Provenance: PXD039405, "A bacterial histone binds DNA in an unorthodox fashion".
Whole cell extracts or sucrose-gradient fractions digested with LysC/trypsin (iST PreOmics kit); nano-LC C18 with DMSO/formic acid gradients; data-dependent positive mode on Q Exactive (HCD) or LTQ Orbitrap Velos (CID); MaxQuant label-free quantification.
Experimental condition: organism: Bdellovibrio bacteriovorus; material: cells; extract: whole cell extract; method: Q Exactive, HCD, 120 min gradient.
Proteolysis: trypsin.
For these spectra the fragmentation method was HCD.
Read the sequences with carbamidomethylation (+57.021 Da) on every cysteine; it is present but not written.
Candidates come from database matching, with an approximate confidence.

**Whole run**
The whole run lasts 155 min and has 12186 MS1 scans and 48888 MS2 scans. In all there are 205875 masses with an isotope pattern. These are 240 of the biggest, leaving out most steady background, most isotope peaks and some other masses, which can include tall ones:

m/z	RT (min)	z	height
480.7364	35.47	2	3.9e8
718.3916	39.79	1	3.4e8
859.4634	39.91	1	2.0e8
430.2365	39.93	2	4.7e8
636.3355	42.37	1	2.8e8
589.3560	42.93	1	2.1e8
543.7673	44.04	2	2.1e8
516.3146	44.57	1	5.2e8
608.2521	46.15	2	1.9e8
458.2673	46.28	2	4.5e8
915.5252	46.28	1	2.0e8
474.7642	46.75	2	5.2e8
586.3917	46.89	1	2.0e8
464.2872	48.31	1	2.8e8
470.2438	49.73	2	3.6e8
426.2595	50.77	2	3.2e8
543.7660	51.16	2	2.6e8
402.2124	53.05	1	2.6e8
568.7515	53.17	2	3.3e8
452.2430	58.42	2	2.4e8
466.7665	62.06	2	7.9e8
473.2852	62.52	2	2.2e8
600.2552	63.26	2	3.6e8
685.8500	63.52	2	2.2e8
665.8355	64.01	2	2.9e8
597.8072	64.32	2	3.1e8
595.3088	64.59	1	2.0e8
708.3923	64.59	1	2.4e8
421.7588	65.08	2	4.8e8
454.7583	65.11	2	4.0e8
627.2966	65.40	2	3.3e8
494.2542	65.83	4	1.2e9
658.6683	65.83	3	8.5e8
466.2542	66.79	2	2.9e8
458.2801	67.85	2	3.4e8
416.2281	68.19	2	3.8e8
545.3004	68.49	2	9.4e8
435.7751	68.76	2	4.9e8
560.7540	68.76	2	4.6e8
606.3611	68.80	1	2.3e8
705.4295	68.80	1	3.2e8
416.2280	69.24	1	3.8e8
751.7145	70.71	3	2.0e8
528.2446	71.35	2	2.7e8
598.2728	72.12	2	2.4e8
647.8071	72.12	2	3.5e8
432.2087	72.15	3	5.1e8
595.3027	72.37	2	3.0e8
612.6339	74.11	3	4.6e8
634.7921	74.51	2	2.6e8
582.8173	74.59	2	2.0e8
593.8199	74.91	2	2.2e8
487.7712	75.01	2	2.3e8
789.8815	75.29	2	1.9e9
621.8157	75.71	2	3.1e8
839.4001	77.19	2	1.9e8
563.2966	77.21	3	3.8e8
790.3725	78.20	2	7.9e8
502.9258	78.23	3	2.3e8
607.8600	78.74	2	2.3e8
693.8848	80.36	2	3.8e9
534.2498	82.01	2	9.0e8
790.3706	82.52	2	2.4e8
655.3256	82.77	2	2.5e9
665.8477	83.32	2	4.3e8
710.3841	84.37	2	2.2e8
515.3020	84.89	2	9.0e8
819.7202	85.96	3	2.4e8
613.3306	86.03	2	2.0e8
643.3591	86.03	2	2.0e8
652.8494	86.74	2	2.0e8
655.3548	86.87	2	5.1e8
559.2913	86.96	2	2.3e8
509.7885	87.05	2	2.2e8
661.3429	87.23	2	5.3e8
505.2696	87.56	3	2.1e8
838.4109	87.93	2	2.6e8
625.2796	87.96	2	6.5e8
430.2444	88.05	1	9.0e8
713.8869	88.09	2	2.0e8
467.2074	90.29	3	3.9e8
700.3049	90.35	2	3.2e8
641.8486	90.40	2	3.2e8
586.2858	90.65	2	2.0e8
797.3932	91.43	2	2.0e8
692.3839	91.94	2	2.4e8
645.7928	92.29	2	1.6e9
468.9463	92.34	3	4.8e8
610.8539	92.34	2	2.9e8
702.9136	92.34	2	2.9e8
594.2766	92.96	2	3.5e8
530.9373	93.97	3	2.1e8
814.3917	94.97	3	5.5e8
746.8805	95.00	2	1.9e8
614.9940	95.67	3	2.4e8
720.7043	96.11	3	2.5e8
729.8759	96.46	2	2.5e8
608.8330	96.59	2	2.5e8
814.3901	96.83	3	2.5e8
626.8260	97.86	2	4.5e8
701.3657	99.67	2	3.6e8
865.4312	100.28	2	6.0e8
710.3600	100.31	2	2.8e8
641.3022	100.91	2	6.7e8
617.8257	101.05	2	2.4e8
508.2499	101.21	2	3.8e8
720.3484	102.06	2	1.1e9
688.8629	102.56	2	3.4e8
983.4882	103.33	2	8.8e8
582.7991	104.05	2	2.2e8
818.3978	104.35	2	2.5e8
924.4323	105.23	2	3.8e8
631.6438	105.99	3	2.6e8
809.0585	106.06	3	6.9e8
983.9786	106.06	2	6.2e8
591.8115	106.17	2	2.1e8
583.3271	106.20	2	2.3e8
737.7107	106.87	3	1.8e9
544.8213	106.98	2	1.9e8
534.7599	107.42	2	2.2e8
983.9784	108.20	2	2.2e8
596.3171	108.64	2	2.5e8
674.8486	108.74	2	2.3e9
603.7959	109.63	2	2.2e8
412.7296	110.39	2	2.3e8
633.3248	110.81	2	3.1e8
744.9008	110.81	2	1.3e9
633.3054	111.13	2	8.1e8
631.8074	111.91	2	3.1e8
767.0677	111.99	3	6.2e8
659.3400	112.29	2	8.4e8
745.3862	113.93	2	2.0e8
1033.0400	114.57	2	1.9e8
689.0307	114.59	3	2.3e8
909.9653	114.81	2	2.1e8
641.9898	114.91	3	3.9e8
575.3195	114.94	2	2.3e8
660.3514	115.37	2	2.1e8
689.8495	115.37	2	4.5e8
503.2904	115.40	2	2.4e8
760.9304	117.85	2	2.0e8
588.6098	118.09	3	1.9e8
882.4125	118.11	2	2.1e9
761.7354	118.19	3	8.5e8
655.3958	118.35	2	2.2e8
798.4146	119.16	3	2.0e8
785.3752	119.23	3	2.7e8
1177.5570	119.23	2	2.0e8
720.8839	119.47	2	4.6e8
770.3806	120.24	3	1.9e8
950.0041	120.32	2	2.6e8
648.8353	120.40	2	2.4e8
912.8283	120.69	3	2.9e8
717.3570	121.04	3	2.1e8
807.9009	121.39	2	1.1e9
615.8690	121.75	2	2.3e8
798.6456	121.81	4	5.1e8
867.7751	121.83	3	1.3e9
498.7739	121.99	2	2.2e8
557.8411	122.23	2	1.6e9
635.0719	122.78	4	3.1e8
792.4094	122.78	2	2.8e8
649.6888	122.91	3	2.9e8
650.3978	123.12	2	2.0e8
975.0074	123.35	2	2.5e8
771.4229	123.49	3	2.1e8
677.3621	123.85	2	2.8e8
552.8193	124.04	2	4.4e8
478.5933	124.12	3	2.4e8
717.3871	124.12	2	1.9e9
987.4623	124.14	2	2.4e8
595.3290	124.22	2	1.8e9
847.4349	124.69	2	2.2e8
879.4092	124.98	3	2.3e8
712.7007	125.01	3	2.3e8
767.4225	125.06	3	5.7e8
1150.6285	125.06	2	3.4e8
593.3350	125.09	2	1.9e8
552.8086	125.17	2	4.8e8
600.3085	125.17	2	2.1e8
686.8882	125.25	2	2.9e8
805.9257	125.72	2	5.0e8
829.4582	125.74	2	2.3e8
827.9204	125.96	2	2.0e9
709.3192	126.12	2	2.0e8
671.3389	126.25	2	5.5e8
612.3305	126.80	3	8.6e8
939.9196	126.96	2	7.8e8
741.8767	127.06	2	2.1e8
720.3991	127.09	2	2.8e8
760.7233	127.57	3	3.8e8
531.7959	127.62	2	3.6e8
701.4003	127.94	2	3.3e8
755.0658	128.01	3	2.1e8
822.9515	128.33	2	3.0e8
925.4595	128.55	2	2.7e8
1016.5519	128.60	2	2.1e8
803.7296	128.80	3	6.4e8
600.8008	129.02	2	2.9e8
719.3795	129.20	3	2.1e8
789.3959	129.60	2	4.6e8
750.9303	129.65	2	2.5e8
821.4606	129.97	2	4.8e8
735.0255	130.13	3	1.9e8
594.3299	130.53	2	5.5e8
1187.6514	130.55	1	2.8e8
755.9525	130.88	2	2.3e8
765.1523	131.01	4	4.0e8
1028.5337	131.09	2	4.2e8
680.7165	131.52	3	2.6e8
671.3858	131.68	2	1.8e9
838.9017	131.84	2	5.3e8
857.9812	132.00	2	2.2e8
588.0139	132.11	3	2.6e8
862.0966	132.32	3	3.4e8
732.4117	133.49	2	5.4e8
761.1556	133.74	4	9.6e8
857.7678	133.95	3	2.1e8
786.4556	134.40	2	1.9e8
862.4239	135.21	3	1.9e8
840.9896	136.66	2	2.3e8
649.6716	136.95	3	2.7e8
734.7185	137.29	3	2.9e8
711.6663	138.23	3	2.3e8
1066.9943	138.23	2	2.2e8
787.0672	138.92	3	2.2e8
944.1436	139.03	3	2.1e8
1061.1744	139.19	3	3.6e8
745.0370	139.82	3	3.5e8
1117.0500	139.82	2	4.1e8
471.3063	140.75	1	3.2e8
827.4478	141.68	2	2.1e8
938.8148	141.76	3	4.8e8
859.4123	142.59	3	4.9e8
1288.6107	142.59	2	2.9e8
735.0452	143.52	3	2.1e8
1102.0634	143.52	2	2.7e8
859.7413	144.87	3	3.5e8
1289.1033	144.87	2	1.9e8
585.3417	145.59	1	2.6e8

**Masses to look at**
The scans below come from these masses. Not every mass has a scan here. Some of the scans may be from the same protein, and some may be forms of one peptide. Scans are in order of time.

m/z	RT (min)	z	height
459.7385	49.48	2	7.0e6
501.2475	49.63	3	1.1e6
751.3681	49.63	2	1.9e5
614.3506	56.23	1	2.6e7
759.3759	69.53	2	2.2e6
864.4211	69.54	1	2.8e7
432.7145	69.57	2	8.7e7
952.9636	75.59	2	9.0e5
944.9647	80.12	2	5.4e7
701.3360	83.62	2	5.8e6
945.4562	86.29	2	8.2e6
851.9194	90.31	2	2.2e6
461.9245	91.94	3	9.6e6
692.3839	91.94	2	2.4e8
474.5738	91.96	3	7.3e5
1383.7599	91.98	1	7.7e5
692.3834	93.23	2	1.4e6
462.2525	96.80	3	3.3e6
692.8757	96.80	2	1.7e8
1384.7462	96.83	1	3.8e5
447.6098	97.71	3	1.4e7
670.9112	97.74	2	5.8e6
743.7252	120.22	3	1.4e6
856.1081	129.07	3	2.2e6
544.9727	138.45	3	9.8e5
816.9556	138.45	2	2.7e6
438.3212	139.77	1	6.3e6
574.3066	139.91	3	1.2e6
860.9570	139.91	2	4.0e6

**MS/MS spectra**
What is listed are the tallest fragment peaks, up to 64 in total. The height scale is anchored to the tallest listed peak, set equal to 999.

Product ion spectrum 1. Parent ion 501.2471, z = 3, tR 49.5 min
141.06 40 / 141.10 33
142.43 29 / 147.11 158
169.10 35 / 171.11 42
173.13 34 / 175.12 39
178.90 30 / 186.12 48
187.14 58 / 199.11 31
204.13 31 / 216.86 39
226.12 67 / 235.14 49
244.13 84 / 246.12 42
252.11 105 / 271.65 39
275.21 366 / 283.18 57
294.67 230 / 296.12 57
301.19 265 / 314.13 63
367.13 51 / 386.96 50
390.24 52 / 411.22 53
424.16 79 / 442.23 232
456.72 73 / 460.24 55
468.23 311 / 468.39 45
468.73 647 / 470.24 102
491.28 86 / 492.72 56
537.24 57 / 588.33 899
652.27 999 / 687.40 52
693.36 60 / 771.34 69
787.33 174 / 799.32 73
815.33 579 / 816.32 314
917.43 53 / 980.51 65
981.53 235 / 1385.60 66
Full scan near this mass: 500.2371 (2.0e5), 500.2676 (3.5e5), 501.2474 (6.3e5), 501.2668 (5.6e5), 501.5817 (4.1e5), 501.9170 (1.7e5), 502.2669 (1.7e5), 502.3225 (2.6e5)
Peaks accounted for: {"b6": 652.27, "y5": 588.33, "b7": 815.33, "y2": 275.21, "internal-PTDK": 442.23, "y5^2+": 294.67, "a7": 787.33, "y1": 147.11, "b2": 252.11, "y4": 491.28, "internal-DK": 244.13, "b4": 424.16, "internal-PTD": 314.13, "b5": 537.24, "internal-PTD-H2O": 296.12, "y3": 390.24, "y6": 687.40, "b3": 367.13, "internal-GL": 171.11, "internal-PT": 199.11}
Peptide: HNDGLDYVPTDKK (confident)
From: Peptide transporter CstA (cstA, P15078, Escherichia coli)

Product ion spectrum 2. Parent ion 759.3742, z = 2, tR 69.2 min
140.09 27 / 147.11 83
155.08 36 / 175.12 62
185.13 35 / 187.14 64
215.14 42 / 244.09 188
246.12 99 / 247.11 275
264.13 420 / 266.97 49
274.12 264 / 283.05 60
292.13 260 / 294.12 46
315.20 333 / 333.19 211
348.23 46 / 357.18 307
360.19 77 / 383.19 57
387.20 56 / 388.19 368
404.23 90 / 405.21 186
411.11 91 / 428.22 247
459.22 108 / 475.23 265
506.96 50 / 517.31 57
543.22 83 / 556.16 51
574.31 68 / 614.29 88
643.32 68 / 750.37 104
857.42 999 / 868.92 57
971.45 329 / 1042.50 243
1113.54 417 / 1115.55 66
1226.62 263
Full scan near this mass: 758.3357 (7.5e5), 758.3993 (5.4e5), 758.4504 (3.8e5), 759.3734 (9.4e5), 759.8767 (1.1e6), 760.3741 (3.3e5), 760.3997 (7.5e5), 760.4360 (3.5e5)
Peaks accounted for: {"y8": 857.42, "a2": 264.13, "y11": 1113.54, "b3-NH3": 388.19, "y3": 315.20, "y9": 971.45, "y4": 475.23, "b2-H2O": 274.12, "y12": 1226.62, "b2": 292.13, "y10": 1042.50, "b3": 405.21, "b4-NH3": 459.22, "precursor-H2O^2+": 750.37, "internal-PGEVC": 543.22, "y1": 147.11, "b6-H2O": 643.32, "y5": 574.31, "internal-PGEV": 383.19, "b3-H2O": 387.20, "internal-PG": 155.08}
Peptide: QYIAANPGEVCPAK (confident)
From: Alkyl hydroperoxide reductase C (ahpC, Q6MK92)

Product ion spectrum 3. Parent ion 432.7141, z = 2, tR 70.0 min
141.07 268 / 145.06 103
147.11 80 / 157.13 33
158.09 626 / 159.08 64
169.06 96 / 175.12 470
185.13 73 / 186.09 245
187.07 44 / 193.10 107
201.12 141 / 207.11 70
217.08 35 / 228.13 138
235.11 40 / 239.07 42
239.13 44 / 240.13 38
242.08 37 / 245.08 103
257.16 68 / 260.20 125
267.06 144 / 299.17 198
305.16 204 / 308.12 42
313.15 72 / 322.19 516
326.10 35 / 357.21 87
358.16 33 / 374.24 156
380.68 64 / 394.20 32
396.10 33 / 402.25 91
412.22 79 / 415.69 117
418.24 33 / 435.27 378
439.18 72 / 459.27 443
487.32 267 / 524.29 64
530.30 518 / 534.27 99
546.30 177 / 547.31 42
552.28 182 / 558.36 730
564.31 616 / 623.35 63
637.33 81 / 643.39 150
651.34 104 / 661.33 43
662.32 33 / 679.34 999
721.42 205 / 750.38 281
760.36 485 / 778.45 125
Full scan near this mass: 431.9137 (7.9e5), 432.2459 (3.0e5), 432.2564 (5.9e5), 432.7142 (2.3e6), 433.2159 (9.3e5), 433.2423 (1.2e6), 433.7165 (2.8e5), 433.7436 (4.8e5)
Peaks accounted for: {"y5": 679.34, "a2": 158.09, "y4": 564.31, "y2": 322.19, "y1": 175.12, "y3": 435.27, "y6": 750.38, "b2": 186.09, "y2-NH3": 305.16, "y4-H2O": 546.30, "internal-DE": 245.08, "b2-NH3": 169.06, "internal-AD-CO": 159.08, "internal-AD": 187.07, "y5-H2O": 661.33, "internal-DE-CO": 217.08, "y3-NH3": 418.24, "internal-DEL": 358.16}
Peptide: NADELFR (confident)
From: Alkyl hydroperoxide reductase C (ahpC, Q6MK92)
Apparently also in the isolation window: SGYALNLK/2 at m/z 433.24, with b2 145.06, y1 147.11, y2 260.20, b3 308.12, y3 374.24, y4 487.32, y5 558.36, y6 721.42, y7 778.45

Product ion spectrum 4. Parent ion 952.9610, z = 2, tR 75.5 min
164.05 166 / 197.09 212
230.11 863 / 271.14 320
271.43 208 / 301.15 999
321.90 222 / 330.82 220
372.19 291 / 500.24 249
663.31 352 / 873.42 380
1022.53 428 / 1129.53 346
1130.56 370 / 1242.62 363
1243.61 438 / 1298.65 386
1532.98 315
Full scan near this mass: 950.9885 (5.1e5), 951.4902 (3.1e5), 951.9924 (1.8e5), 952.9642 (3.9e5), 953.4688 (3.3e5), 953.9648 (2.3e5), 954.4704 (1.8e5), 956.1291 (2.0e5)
Peaks accounted for: {"b3": 301.15, "b2": 230.11, "y12 isotope": 1243.61, "y8": 873.42, "y12": 1242.62, "b6": 663.31, "y11": 1129.53, "internal-QAA": 271.14, "b4": 372.19, "b5": 500.24}
Peptide: TQAAQYIAANP(+15.99)GEVCPAK (unlikely)
From: Alkyl hydroperoxide reductase C (ahpC, Q6MK92), if the peptide is right

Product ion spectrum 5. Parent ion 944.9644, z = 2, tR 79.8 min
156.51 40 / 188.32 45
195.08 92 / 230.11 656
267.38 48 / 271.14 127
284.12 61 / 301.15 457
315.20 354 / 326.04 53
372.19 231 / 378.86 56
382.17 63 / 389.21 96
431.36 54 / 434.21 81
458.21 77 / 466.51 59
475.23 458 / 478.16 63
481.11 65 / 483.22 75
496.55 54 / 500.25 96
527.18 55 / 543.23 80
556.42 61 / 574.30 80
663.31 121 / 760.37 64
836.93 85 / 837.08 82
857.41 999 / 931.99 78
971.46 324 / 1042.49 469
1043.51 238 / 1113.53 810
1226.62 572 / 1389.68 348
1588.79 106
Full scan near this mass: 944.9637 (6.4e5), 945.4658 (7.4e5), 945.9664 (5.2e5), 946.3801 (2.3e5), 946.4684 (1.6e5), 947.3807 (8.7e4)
Relative to scan 2, the neutral mass is about 371.18 Da heavier. Shared peaks include scan 2's y3, y4, y5, y8, y9, y10, y11 and y12. Moved by the same mass: that scan's b2 to 663.31 (b6 here).
Peaks accounted for: {"y8": 857.41, "y11": 1113.53, "b2": 230.11, "y12": 1226.62, "y10": 1042.49, "y4": 475.23, "b3": 301.15, "y3": 315.20, "y13": 1389.68, "y9": 971.46, "b4": 372.19, "internal-QAA": 271.14, "b6": 663.31, "y15": 1588.79, "b5": 500.25, "internal-AAQY": 434.21, "y5": 574.30, "y4-NH3": 458.21, "b5-NH3": 483.22, "y7": 760.37, "b3-NH3": 284.12}
Peptide: TQAAQYIAANPGEVCPAK (confident)
From: Alkyl hydroperoxide reductase C (ahpC, Q6MK92)

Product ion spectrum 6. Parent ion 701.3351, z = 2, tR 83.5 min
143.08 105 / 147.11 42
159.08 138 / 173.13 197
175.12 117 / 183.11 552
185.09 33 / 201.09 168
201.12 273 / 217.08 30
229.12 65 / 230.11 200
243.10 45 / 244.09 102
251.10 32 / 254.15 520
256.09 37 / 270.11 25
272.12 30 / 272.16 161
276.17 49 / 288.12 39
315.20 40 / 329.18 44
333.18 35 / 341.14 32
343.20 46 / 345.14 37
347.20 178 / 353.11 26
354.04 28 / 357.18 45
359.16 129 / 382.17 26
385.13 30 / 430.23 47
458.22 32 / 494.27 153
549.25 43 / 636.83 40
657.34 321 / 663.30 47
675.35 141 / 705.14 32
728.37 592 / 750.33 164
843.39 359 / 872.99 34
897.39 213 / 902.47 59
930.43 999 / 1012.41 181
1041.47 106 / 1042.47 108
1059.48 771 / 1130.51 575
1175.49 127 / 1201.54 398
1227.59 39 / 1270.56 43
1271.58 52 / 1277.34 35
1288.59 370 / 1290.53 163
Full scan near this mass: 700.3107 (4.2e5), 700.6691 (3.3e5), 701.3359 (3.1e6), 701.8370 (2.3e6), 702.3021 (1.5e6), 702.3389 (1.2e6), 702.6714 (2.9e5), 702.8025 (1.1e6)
Peaks accounted for: {"y8": 930.43, "y9": 1059.48, "y6": 728.37, "y10": 1130.51, "b2-H2O": 183.11, "b3-H2O": 254.15, "y11": 1201.54, "y12": 1288.59, "y7": 843.39, "y5": 657.34, "b2": 201.12, "internal-SAA": 230.11, "a2": 173.13, "y3": 347.20, "internal-AE": 201.09, "b3": 272.16, "y4": 494.27, "internal-SA": 159.08, "internal-SAAE": 359.16, "y1": 175.12, "y9-H2O isotope": 1042.47, "y9-H2O": 1041.47, "internal-AA": 143.08, "y2": 276.17, "b4": 343.20, "y12-H2O": 1270.56, "a4": 315.20, "internal-AES": 288.12, "internal-ES": 217.08, "internal-AAE": 272.12, "internal-AYF": 382.17, "internal-AES-H2O": 270.11}
Peptide: ISAAESDAYFATR (confident)
From: Pyridoxine/pyridoxamine 5'-phosphate oxidase (pdxH, Q6MK45)
Apparently also in the isolation window: LDYDFSNSEADK/2 at m/z 702.30, with y1 147.11, b2 229.12, y3 333.18, y5 549.25, y6 663.30, y7 750.33, y8 897.39, y9 1012.41, y10 1175.49

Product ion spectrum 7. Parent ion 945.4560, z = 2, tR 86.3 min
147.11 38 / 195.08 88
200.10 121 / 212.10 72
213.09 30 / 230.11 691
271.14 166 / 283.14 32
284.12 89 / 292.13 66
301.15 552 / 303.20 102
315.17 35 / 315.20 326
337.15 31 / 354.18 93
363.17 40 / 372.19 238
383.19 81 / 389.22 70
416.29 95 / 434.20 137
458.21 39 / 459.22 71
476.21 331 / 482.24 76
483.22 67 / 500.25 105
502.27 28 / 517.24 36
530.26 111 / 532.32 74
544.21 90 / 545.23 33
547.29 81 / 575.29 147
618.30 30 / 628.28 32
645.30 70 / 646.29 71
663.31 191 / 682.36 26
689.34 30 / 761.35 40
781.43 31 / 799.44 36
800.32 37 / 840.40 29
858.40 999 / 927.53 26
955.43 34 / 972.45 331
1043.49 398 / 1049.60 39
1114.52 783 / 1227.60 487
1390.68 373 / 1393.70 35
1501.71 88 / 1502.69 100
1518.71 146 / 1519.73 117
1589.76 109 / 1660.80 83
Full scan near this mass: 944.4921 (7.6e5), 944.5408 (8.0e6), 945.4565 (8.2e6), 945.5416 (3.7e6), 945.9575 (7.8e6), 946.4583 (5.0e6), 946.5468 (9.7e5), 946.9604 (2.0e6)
Peaks accounted for: -
Peptide: no peptide assigned

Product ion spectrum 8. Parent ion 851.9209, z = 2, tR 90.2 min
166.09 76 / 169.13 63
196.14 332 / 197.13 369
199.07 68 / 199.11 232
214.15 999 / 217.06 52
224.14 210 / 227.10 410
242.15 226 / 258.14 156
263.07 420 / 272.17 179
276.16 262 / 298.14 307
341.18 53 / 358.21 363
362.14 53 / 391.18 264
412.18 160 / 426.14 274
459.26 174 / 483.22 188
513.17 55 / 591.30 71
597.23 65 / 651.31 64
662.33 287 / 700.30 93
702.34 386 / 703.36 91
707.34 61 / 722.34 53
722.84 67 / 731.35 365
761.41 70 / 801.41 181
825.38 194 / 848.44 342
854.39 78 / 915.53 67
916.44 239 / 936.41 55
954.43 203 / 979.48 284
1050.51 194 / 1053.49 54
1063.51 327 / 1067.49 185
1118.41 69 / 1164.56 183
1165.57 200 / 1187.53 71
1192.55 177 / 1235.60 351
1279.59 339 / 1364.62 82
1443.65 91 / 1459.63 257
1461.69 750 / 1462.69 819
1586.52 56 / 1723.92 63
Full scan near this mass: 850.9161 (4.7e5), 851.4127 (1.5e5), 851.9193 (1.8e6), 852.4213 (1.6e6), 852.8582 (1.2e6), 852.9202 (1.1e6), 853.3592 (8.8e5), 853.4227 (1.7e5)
Peaks accounted for: {"a2": 214.15, "y14 isotope": 1462.69, "y14": 1461.69, "y14^2+": 731.35, "y12": 1235.60, "y8": 848.44, "internal-PEA": 298.14, "y6": 662.33, "y9": 979.48, "y3": 391.18, "y2": 276.16, "b2": 242.15, "b2-H2O": 224.14, "y11 isotope": 1165.57, "y10": 1050.51, "internal-PEANA": 483.22, "y11": 1164.56, "internal-PEAN": 412.18, "y2-H2O": 258.14, "y13": 1364.62, "y5": 591.30, "y7": 761.41, "y14-NH3^2+": 722.84, "b7-NH3": 707.34, "y14-H2O^2+": 722.34}
Peptide: QIPEANAMSVATVDEK (confident)
From: Pyridoxine/pyridoxamine 5'-phosphate oxidase (pdxH, Q6MK45)
Apparently also in the isolation window: M(+15.99)DYSEFDVGGETPNK/2 at m/z 852.86, with b2 263.07, y3 358.21, y4 459.26, b4 513.17, y7 702.34, y8 801.41, y9 916.44, y10 1063.51, y11 1192.55

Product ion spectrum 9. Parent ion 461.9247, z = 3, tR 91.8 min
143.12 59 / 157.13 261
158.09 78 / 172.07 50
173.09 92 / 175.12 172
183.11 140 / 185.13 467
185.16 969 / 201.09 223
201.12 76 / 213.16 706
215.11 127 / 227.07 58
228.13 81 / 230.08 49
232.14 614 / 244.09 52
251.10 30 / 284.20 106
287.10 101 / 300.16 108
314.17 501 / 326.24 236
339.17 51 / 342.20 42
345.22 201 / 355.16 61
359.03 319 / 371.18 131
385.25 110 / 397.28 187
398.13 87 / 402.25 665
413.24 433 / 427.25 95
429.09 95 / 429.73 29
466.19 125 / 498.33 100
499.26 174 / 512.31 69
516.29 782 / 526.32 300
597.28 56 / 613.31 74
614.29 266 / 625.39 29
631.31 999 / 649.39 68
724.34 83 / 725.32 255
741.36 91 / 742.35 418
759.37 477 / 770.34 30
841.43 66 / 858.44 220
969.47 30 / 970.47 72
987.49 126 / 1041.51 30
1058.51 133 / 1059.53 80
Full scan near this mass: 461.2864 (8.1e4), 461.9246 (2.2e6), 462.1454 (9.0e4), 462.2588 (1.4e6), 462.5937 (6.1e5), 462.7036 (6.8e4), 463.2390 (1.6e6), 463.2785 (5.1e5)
Peaks accounted for: {"y6": 631.31, "a2": 185.16, "y5": 516.29, "b2": 213.16, "y4": 402.25, "y2": 232.14, "internal-LAE": 314.17, "y7": 759.37, "internal-LA": 185.13, "internal-VLAE": 413.24, "y7-NH3": 742.35, "b5": 526.32, "y6-NH3": 614.29, "internal-LA-CO": 157.13, "b3": 326.24, "internal-AE": 201.09, "y8": 858.44, "y3": 345.22, "b4": 397.28, "y5-NH3": 499.26, "y1": 175.12, "y10": 1058.51, "y7-H2O^2+": 371.18, "y2-NH3": 215.11, "y9": 987.49, "internal-AEV": 300.16, "internal-VLA": 284.20, "internal-DNG": 287.10, "a5": 498.33, "internal-AE-CO": 173.09, "y7-H2O": 741.36, "internal-VQ": 228.13, "y1-NH3": 158.09, "y6-H2O": 613.31, "internal-QD": 244.09, "internal-NG": 172.07, "internal-DN": 230.08, "y9-H2O": 969.47, "y8^2+": 429.73, "b6": 625.39}
Peptide: IVLAEVQDNGIGR (confident)
From: Alkyl hydroperoxide reductase C (ahpC, Q6MK92)

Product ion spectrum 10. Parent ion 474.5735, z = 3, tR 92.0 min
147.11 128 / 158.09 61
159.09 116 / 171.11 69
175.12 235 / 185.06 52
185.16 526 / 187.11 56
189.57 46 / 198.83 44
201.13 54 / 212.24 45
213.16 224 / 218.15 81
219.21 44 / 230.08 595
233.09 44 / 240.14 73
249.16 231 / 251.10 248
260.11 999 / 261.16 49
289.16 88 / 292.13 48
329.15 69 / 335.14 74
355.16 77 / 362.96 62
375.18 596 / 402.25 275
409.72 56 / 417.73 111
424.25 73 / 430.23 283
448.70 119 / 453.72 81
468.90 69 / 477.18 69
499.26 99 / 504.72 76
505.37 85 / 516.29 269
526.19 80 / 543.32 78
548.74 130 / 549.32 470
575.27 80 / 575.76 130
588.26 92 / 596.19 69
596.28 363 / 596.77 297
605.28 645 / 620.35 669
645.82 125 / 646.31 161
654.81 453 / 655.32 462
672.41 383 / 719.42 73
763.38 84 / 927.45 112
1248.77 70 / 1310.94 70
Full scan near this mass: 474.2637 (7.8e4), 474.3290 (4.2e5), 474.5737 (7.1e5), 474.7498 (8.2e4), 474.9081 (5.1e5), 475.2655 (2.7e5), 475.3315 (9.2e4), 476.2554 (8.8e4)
Compared with scan 9, this peptide measures about 37.95 Da heavier. Shared peaks include scan 9's b2, y1, y4 and y5. Moved by the same mass, divided by the ion's charge: scan 9's y8^2+ to 448.70.
Peaks accounted for: {"y11^2+": 605.28, "a2": 185.16, "y12^2+ isotope": 655.32, "y12^2+": 654.81, "y11-H2O^2+": 596.28, "y11-NH3^2+": 596.77, "y4": 402.25, "y5": 516.29, "y1": 175.12, "b2": 213.16, "y12-NH3^2+": 646.31, "y10^2+": 548.74, "y12-H2O^2+": 645.82, "y8^2+": 448.70, "y5-NH3": 499.26, "y9-NH3^2+": 504.72, "precursor-NH3^3+": 468.90, "y1-NH3": 158.09}
Peptide: IVLAEVQDNGIGR with a calcium ion in place of two protons (+37.947 Da) (unlocalised) (probable)
From: Alkyl hydroperoxide reductase C (ahpC, Q6MK92)

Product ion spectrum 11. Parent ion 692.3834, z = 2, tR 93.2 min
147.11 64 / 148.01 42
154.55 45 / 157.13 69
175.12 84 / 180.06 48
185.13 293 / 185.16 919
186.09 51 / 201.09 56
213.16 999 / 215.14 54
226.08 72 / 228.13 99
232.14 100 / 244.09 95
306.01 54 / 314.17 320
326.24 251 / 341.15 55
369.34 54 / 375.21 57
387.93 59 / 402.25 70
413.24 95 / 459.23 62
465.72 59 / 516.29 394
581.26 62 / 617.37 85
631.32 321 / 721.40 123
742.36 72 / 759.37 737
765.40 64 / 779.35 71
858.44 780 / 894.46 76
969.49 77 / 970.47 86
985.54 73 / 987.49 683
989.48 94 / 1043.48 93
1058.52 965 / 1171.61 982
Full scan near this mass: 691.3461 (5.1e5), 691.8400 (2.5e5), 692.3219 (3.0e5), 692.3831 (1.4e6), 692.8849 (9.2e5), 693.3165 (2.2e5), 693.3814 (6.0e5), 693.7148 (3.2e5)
The same neutral mass as scan 9, in a different charge state. The peaks in common include scan 9's y2, y4, y5, y6, y7, y8, y9 and y10.
Peaks accounted for: {"b2": 213.16, "y11": 1171.61, "y10": 1058.52, "a2": 185.16, "y8": 858.44, "y7": 759.37, "y9": 987.49, "y5": 516.29, "y6": 631.32, "internal-LAE": 314.17, "internal-LA": 185.13, "b3": 326.24, "y2": 232.14, "internal-VQ": 228.13, "internal-VLAE": 413.24, "internal-QD": 244.09, "y1": 175.12, "y4": 402.25, "internal-LA-CO": 157.13, "internal-AE": 201.09}
Peptide: IVLAEVQDNGIGR (confident)
From: Alkyl hydroperoxide reductase C (ahpC, Q6MK92)

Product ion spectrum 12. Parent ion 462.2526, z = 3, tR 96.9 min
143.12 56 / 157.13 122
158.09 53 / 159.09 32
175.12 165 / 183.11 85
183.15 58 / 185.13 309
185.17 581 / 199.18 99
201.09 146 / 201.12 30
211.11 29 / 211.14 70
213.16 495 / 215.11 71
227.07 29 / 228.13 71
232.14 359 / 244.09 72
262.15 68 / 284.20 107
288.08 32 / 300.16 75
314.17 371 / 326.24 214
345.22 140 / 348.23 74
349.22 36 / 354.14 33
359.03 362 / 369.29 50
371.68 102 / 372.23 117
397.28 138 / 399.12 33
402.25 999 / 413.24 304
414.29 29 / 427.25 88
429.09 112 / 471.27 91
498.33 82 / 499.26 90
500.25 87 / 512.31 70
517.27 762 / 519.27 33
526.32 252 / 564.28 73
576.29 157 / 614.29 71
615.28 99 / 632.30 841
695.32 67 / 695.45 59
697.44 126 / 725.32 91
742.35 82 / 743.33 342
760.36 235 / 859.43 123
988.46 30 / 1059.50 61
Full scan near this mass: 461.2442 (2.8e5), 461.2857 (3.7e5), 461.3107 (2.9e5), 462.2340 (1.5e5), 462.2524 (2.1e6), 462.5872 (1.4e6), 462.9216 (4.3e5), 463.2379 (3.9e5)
Compared with scan 9, the neutral mass is about 0.98 Da heavier. Recurring here: that scan's b2, b3, b4, b5, y1, y2, y3 and y4. Shifted by that mass: that scan's y5 to 517.27, y6 to 632.30, y7 to 760.36, y8 to 859.43, y9 to 988.46.
Peaks accounted for: {"y4": 402.25, "y6": 632.30, "y5": 517.27, "a2": 185.17, "b2": 213.16, "internal-LAE": 314.17, "y2": 232.14, "y7-NH3": 743.33, "internal-LA": 185.13, "internal-VLAE": 413.24, "b5": 526.32, "y7": 760.36, "b3": 326.24, "y1": 175.12, "internal-AE": 201.09, "y3": 345.22, "b4": 397.28, "y8": 859.43, "internal-LA-CO": 157.13, "internal-VLA": 284.20, "y7-H2O^2+": 371.68, "y5-NH3": 500.25, "y7-H2O": 742.35, "a5": 498.33, "internal-AEV": 300.16, "internal-QD": 244.09, "internal-VQ": 228.13, "y2-NH3": 215.11, "y6-H2O": 614.29, "y10": 1059.50, "y1-NH3": 158.09, "a4": 369.29, "internal-DN(+0.98)G": 288.08, "y9": 988.46}
Peptide: IVLAEVQDN(+0.98)GIGR (confident)
From: Alkyl hydroperoxide reductase C (ahpC, Q6MK92)

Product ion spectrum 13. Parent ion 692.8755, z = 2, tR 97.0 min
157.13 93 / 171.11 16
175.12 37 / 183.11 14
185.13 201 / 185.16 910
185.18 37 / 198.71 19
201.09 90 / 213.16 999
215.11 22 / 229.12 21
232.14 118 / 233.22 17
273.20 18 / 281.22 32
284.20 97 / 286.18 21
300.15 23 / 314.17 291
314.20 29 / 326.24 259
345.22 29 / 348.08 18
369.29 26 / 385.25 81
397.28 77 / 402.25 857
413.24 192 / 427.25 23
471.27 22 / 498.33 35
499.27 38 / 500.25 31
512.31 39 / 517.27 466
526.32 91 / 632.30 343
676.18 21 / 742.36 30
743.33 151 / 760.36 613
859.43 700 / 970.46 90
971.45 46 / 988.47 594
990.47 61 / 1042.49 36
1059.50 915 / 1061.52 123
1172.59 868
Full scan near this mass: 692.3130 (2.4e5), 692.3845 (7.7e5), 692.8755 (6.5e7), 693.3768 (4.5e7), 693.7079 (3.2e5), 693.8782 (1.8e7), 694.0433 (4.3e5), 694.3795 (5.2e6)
Same neutral mass as scan 12, at another charge and at about the same time. The peaks in common include scan 12's y3, y4, y5, y6, y7, y8, y9 and y10.
Peaks accounted for: {"b2": 213.16, "y10": 1059.50, "a2": 185.16, "y11": 1172.59, "y4": 402.25, "y8": 859.43, "y7": 760.36, "y9": 988.47, "y5": 517.27, "y6": 632.30, "internal-LAE": 314.17, "b3": 326.24, "internal-LA": 185.13, "internal-VLAE": 413.24, "y7-NH3": 743.33, "y2": 232.14, "internal-VLA": 284.20, "internal-LA-CO": 157.13, "b5": 526.32, "internal-AE": 201.09, "y9-H2O": 970.46, "b4": 397.28, "y1": 175.12, "y5-NH3": 500.25, "y3": 345.22, "a4": 369.29, "internal-AEV": 300.15, "y2-NH3": 215.11, "internal-EV": 229.12, "internal-GI": 171.11}
Peptide: IVLAEVQDN(+0.98)GIGR (confident)
From: Alkyl hydroperoxide reductase C (ahpC, Q6MK92)

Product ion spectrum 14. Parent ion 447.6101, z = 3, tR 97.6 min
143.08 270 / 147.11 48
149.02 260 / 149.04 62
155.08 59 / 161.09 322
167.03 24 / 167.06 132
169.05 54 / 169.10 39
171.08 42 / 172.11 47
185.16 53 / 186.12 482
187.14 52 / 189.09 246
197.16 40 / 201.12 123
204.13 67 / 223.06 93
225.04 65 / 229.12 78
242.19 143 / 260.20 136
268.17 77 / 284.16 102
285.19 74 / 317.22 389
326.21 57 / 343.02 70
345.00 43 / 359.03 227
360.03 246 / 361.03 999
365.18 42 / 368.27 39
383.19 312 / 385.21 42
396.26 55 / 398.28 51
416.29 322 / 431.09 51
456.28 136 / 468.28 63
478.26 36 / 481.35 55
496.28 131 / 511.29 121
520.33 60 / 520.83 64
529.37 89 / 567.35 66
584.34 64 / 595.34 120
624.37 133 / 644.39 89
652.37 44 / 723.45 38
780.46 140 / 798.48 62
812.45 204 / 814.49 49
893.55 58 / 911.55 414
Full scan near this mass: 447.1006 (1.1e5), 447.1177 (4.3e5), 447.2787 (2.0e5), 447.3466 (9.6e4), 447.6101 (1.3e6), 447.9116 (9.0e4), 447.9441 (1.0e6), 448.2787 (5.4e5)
Peaks accounted for: {"y9": 911.55, "y3": 317.22, "a2": 161.09, "y4": 416.29, "internal-PGLD": 383.19, "b2": 189.09, "b8": 812.45, "y2-H2O": 242.19, "y9^2+": 456.28, "y2": 260.20, "internal-PGLDL": 496.28, "internal-PGLDLV": 595.34, "b3-H2O": 284.16, "y6": 644.39, "y5": 529.37, "internal-PGL": 268.17, "internal-VGK": 285.19, "b6": 584.34, "y10^2+ isotope": 520.83, "y10^2+": 520.33, "y9-H2O": 893.55, "internal-LKPG": 396.26, "y4-H2O": 398.28, "internal-DLVG": 385.21, "b2-H2O": 171.08}
Peptide: STLKPGLDLVGKI (confident)
From: Alkyl hydroperoxide reductase C (ahpC, Q6MK92)

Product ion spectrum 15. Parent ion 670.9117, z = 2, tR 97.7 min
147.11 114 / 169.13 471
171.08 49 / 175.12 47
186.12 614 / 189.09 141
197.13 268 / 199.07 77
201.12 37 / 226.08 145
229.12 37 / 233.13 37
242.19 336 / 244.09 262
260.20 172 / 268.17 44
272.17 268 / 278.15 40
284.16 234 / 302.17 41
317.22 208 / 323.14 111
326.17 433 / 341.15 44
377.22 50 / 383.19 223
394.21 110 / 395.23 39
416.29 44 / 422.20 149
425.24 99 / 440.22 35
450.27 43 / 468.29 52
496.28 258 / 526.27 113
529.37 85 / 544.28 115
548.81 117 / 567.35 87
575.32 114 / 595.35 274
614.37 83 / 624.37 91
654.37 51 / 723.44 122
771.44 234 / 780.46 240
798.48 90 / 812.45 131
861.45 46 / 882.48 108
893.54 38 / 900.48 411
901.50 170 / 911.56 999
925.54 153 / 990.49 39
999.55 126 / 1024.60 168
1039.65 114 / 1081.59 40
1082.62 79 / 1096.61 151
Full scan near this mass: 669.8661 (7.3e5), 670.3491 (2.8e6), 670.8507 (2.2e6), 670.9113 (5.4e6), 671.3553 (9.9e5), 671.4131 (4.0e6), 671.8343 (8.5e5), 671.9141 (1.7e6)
The same neutral mass as scan 14, in a different charge state and at about the same time. Recurring here: scan 14's b2, b8, y2, y3, y4, y5 and y9.
Peaks accounted for: {"y9": 911.56, "y2-H2O": 242.19, "internal-PGLDLV": 595.35, "internal-PGLDL": 496.28, "b3-H2O": 284.16, "internal-PGLD": 383.19, "y3": 317.22, "y2": 260.20, "b10": 1024.60, "b9": 925.54, "b2": 189.09, "b8": 812.45, "y10": 1039.65, "y5": 529.37, "b2-H2O": 171.08, "internal-PGL": 268.17, "y4": 416.29, "b3": 302.17, "y9-H2O": 893.54}
Peptide: STLKPGLDLVGKI (confident)
From: Alkyl hydroperoxide reductase C (ahpC, Q6MK92)
Apparently also in the isolation window: ENPVEVPPSLMK/2 at m/z 670.35, with y1 147.11, b2 244.09, y2 278.15, b3 341.15, b4 440.22, y5 575.32, y7 771.44, y8 900.48, y9 999.55, y10 1096.61

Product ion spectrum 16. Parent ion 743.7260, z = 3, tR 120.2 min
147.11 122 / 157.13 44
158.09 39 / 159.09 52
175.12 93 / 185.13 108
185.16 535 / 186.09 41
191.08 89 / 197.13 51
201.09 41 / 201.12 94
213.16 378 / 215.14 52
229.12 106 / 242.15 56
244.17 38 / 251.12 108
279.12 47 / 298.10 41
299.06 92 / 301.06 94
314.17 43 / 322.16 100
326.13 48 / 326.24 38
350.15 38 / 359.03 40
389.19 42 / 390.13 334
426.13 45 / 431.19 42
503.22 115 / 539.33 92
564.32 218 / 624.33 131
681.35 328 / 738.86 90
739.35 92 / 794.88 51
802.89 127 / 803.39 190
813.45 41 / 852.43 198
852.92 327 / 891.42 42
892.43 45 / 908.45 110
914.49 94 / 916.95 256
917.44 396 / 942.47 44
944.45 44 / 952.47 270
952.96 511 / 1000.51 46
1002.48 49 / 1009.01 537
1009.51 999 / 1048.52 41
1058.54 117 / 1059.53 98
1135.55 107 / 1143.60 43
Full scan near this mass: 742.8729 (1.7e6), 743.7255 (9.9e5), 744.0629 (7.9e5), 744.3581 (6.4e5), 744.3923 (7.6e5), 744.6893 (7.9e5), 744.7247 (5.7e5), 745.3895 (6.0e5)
Relative to scan 9, the neutral mass is about 845.40 Da heavier. The peaks in common include that scan's b2, b3 and y1. Shifted by that mass, divided by the ion's charge: scan 9's y8^2+ to 852.43 (y15^2+ here).
Peaks accounted for: {"y18^2+ isotope": 1009.51, "y18^2+": 1009.01, "a2": 185.16, "y17^2+ isotope": 952.96, "y16^2+ isotope": 917.44, "b2": 213.16, "y12^2+": 681.35, "y17^2+": 952.47, "y16^2+": 916.95, "y4": 564.32, "y15^2+": 852.43, "y11^2+": 624.33, "y14^2+": 802.89, "y19^2+": 1058.54, "internal-LA": 185.13, "internal-EV": 229.12, "y9-H2O": 1059.53, "internal-EV-CO": 201.12, "y1": 175.12, "y13^2+": 738.86, "y18-NH3^2+": 1000.51, "internal-LA-CO": 157.13, "internal-LAE": 314.17, "internal-AE": 201.09, "internal-NA": 186.09, "y1-NH3": 158.09, "b3": 326.24}
Peptide: IVLAEVQDNGIGRNADELFR (confident)
From: Alkyl hydroperoxide reductase C (ahpC, Q6MK92)

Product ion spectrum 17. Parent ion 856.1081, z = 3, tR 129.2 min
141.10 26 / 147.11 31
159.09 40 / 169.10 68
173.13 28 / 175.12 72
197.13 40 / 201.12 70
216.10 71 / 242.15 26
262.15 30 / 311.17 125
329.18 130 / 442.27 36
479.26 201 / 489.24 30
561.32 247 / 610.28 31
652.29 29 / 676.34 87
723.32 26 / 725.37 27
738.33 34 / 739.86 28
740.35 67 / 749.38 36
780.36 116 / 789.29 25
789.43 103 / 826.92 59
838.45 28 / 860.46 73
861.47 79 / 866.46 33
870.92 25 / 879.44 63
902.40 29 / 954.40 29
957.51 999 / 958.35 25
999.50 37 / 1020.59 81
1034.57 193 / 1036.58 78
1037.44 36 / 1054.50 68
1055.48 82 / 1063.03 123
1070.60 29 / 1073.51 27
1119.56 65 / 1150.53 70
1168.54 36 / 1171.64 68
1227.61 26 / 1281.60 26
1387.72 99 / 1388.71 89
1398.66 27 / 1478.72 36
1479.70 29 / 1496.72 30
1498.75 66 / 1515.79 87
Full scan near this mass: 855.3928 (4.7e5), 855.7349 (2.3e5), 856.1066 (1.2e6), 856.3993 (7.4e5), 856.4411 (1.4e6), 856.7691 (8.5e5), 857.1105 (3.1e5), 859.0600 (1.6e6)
Peaks accounted for: {"y8": 957.51, "y4": 561.32, "y8^2+": 479.26, "b3": 329.18, "b3-H2O": 311.17, "y19^2+": 1063.03, "y6": 789.43, "y12": 1387.72, "y5": 676.34, "y13": 1515.79, "y7 isotope": 861.47, "y7": 860.46, "y1": 175.12, "internal-SQ": 216.10, "b2": 201.12, "y10": 1171.64, "y19-NH3^2+": 1054.50, "internal-PA": 169.10, "b14-NH3^2+": 740.35, "y13-NH3": 1498.75, "y20^2+": 1119.56, "y14^2+": 826.92, "imm W": 159.09, "b14-H2O": 1478.72, "b4": 442.27, "y13-H2O^2+": 749.38, "y2": 262.15, "b14": 1496.72, "y9": 1070.60, "b14-NH3": 1479.70, "a2": 173.13, "b14-H2O^2+": 739.86, "internal-PA-CO": 141.10, "internal-QI": 242.15}
Peptide: LSQIGAWASHQSETIPALDWLSR (confident)
From: Pyridoxine/pyridoxamine 5'-phosphate oxidase (pdxH, Q6MK45)

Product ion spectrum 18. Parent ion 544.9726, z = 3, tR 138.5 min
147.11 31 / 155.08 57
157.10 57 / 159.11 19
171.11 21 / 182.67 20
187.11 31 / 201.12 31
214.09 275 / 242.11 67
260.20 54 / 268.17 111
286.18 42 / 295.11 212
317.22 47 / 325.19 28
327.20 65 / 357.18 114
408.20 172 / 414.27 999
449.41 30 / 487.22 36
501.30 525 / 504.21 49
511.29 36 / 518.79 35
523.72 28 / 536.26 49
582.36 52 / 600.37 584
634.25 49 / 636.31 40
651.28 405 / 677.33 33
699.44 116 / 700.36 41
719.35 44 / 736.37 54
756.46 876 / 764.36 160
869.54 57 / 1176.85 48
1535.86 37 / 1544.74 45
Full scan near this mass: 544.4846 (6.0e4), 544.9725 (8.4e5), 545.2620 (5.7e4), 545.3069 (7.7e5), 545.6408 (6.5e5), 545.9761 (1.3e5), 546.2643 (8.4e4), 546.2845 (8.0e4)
Peaks accounted for: {"y4": 414.27, "y8": 756.46, "y6": 600.37, "y5": 501.30, "b5": 651.28, "b2": 295.11, "b3": 408.20, "b6": 764.36, "y7": 699.44, "internal-LQD": 357.18, "internal-PGL": 268.17, "internal-SPG": 242.11, "y9": 869.54, "internal-GV": 157.10, "internal-PG": 155.08, "a6": 736.37, "y2": 260.20, "y6-H2O": 582.36, "b5-NH3": 634.25, "internal-M(+15.99)LQD": 504.21, "b4": 536.26, "y3": 317.22, "internal-VVS": 286.18, "b6-CH4SO": 700.36, "y1": 147.11, "internal-VS": 187.11, "internal-LG": 171.11, "y3^2+": 159.11}
Peptide: FM(+15.99)LQDLLGVVSPGLK (confident)
From: Peptide transporter CstA (cstA, P15078, Escherichia coli)

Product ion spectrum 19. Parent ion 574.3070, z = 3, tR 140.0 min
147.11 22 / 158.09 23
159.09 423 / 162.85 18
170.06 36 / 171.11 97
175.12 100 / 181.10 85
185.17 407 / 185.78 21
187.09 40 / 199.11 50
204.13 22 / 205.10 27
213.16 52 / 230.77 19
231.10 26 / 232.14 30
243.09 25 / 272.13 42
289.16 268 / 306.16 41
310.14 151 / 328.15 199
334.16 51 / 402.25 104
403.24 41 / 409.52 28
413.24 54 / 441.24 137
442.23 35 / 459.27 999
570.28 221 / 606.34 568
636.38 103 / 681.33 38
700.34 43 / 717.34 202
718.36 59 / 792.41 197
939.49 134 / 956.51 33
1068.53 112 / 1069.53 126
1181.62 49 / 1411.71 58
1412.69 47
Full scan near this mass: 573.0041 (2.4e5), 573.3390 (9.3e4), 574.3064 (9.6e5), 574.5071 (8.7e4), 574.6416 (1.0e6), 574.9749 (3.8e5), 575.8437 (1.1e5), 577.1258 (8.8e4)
Peaks accounted for: {"y5": 459.27, "y6": 606.34, "imm W": 159.09, "a2": 185.17, "y3": 289.16, "internal-PTEIE": 570.28, "internal-PTEIEF": 717.34, "internal-PTE": 328.15, "y7": 792.41, "internal-PTE-H2O": 310.14, "internal-IPTE": 441.24, "y8": 939.49, "y9 isotope": 1069.53, "y9": 1068.53, "y4": 402.25, "y1": 175.12, "internal-GL": 171.11, "internal-PT-H2O": 181.10, "y12": 1411.71, "b2": 213.16, "internal-FW": 334.16, "internal-PT": 199.11, "y10": 1181.62, "y3-NH3": 272.13, "internal-FW-CO": 306.16, "y5-NH3": 442.23, "y2": 232.14, "internal-FG": 205.10, "internal-TE": 231.10, "y1-NH3": 158.09}
Peptide: VIPTEIEFWFGLGGR (confident)
From: Pyridoxine/pyridoxamine 5'-phosphate oxidase (pdxH, Q6MK45)

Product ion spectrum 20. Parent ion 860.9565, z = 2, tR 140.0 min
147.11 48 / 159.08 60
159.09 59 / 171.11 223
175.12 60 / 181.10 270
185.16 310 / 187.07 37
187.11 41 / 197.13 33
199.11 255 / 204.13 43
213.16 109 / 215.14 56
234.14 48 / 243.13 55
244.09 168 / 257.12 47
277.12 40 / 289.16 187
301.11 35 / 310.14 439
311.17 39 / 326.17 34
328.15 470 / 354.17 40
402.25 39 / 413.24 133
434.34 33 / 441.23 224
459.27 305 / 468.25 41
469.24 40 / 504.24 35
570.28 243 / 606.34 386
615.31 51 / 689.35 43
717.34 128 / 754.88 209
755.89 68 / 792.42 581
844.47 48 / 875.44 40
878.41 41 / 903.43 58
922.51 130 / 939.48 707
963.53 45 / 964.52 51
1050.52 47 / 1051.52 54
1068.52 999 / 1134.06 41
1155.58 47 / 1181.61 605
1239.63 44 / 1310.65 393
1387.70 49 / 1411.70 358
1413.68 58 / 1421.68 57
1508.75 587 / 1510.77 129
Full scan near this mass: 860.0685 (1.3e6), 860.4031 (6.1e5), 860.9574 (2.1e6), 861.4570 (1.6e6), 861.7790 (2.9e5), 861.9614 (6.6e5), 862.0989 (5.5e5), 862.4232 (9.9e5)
The same neutral mass as scan 19, at another charge and at about the same time. Recurring here: scan 19's y4, y5, y6, y7, y8, y9, y10 and y12.
Peaks accounted for: {"y9": 1068.52, "y8": 939.48, "y10": 1181.61, "y13": 1508.75, "y7": 792.42, "internal-PTE": 328.15, "internal-PTE-H2O": 310.14, "y11": 1310.65, "y6": 606.34, "y12": 1411.70, "a2": 185.16, "y5": 459.27, "internal-PT-H2O": 181.10, "internal-PT": 199.11, "internal-PTEIE": 570.28, "internal-IPTE": 441.23, "internal-GL": 171.11, "y13^2+": 754.88, "y3": 289.16, "internal-PTEIEF": 717.34, "b2": 213.16, "y1": 175.12, "imm W": 159.09, "internal-EI-CO": 215.14, "internal-EI": 243.13, "y9-H2O isotope": 1051.52, "y9-H2O": 1050.52, "internal-EF": 277.12, "y4": 402.25}
Peptide: VIPTEIEFWFGLGGR (confident)
From: Pyridoxine/pyridoxamine 5'-phosphate oxidase (pdxH, Q6MK45)

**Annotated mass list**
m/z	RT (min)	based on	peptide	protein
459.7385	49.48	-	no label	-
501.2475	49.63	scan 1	HNDGLDYVPTDKK	cstA
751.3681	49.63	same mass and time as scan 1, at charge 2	HNDGLDYVPTDKK	cstA
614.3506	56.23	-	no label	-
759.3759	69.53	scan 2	QYIAANPGEVCPAK	ahpC
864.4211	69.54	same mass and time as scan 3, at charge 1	NADELFR	ahpC
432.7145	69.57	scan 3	NADELFR	ahpC
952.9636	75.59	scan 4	TQAAQYIAANP(+15.99)GEVCPAK (only a guess)	ahpC, if the peptide is right
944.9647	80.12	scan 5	TQAAQYIAANPGEVCPAK	ahpC
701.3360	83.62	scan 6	ISAAESDAYFATR	pdxH
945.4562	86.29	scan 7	no label	-
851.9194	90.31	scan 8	QIPEANAMSVATVDEK	pdxH
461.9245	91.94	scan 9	IVLAEVQDNGIGR	ahpC
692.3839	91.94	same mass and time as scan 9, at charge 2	IVLAEVQDNGIGR	ahpC
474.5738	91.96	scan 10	IVLAEVQDNGIGR + a calcium ion in place of two protons (+37.947 Da) (site open)	ahpC
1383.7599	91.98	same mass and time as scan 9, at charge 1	IVLAEVQDNGIGR	ahpC
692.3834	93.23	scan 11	IVLAEVQDNGIGR	ahpC
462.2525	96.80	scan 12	IVLAEVQDN(+0.98)GIGR	ahpC
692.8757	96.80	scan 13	IVLAEVQDN(+0.98)GIGR	ahpC
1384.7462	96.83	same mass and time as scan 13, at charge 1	IVLAEVQDN(+0.98)GIGR	ahpC
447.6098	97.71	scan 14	STLKPGLDLVGKI	ahpC
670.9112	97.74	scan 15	STLKPGLDLVGKI	ahpC
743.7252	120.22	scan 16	IVLAEVQDNGIGRNADELFR	ahpC
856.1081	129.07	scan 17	LSQIGAWASHQSETIPALDWLSR	pdxH
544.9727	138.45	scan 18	FM(+15.99)LQDLLGVVSPGLK	cstA
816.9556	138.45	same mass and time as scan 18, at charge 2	FM(+15.99)LQDLLGVVSPGLK	cstA
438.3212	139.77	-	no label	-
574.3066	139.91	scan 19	VIPTEIEFWFGLGGR	pdxH
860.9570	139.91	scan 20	VIPTEIEFWFGLGGR	pdxH

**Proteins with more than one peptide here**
- Scans 1 and 18: 2 peptides of Peptide transporter CstA (cstA, P15078, Escherichia coli). These scans cover residues 74-86 and 496-510 of its 701 residues.
- Scans 2, 3, 5, 9, 10, 11, 12, 13, 14, 15 and 16: 6 peptides of Alkyl hydroperoxide reductase C (ahpC, Q6MK92). These scans cover residues 132-151, 153-170 and 176-188 of its 188 residues. Scan 4 may belong here too.
- Scans 6, 8, 17, 19 and 20: 4 peptides of Pyridoxine/pyridoxamine 5'-phosphate oxidase (pdxH, Q6MK45). These scans cover residues 23-38, 98-110, 113-135 and 160-174 of its 196 residues.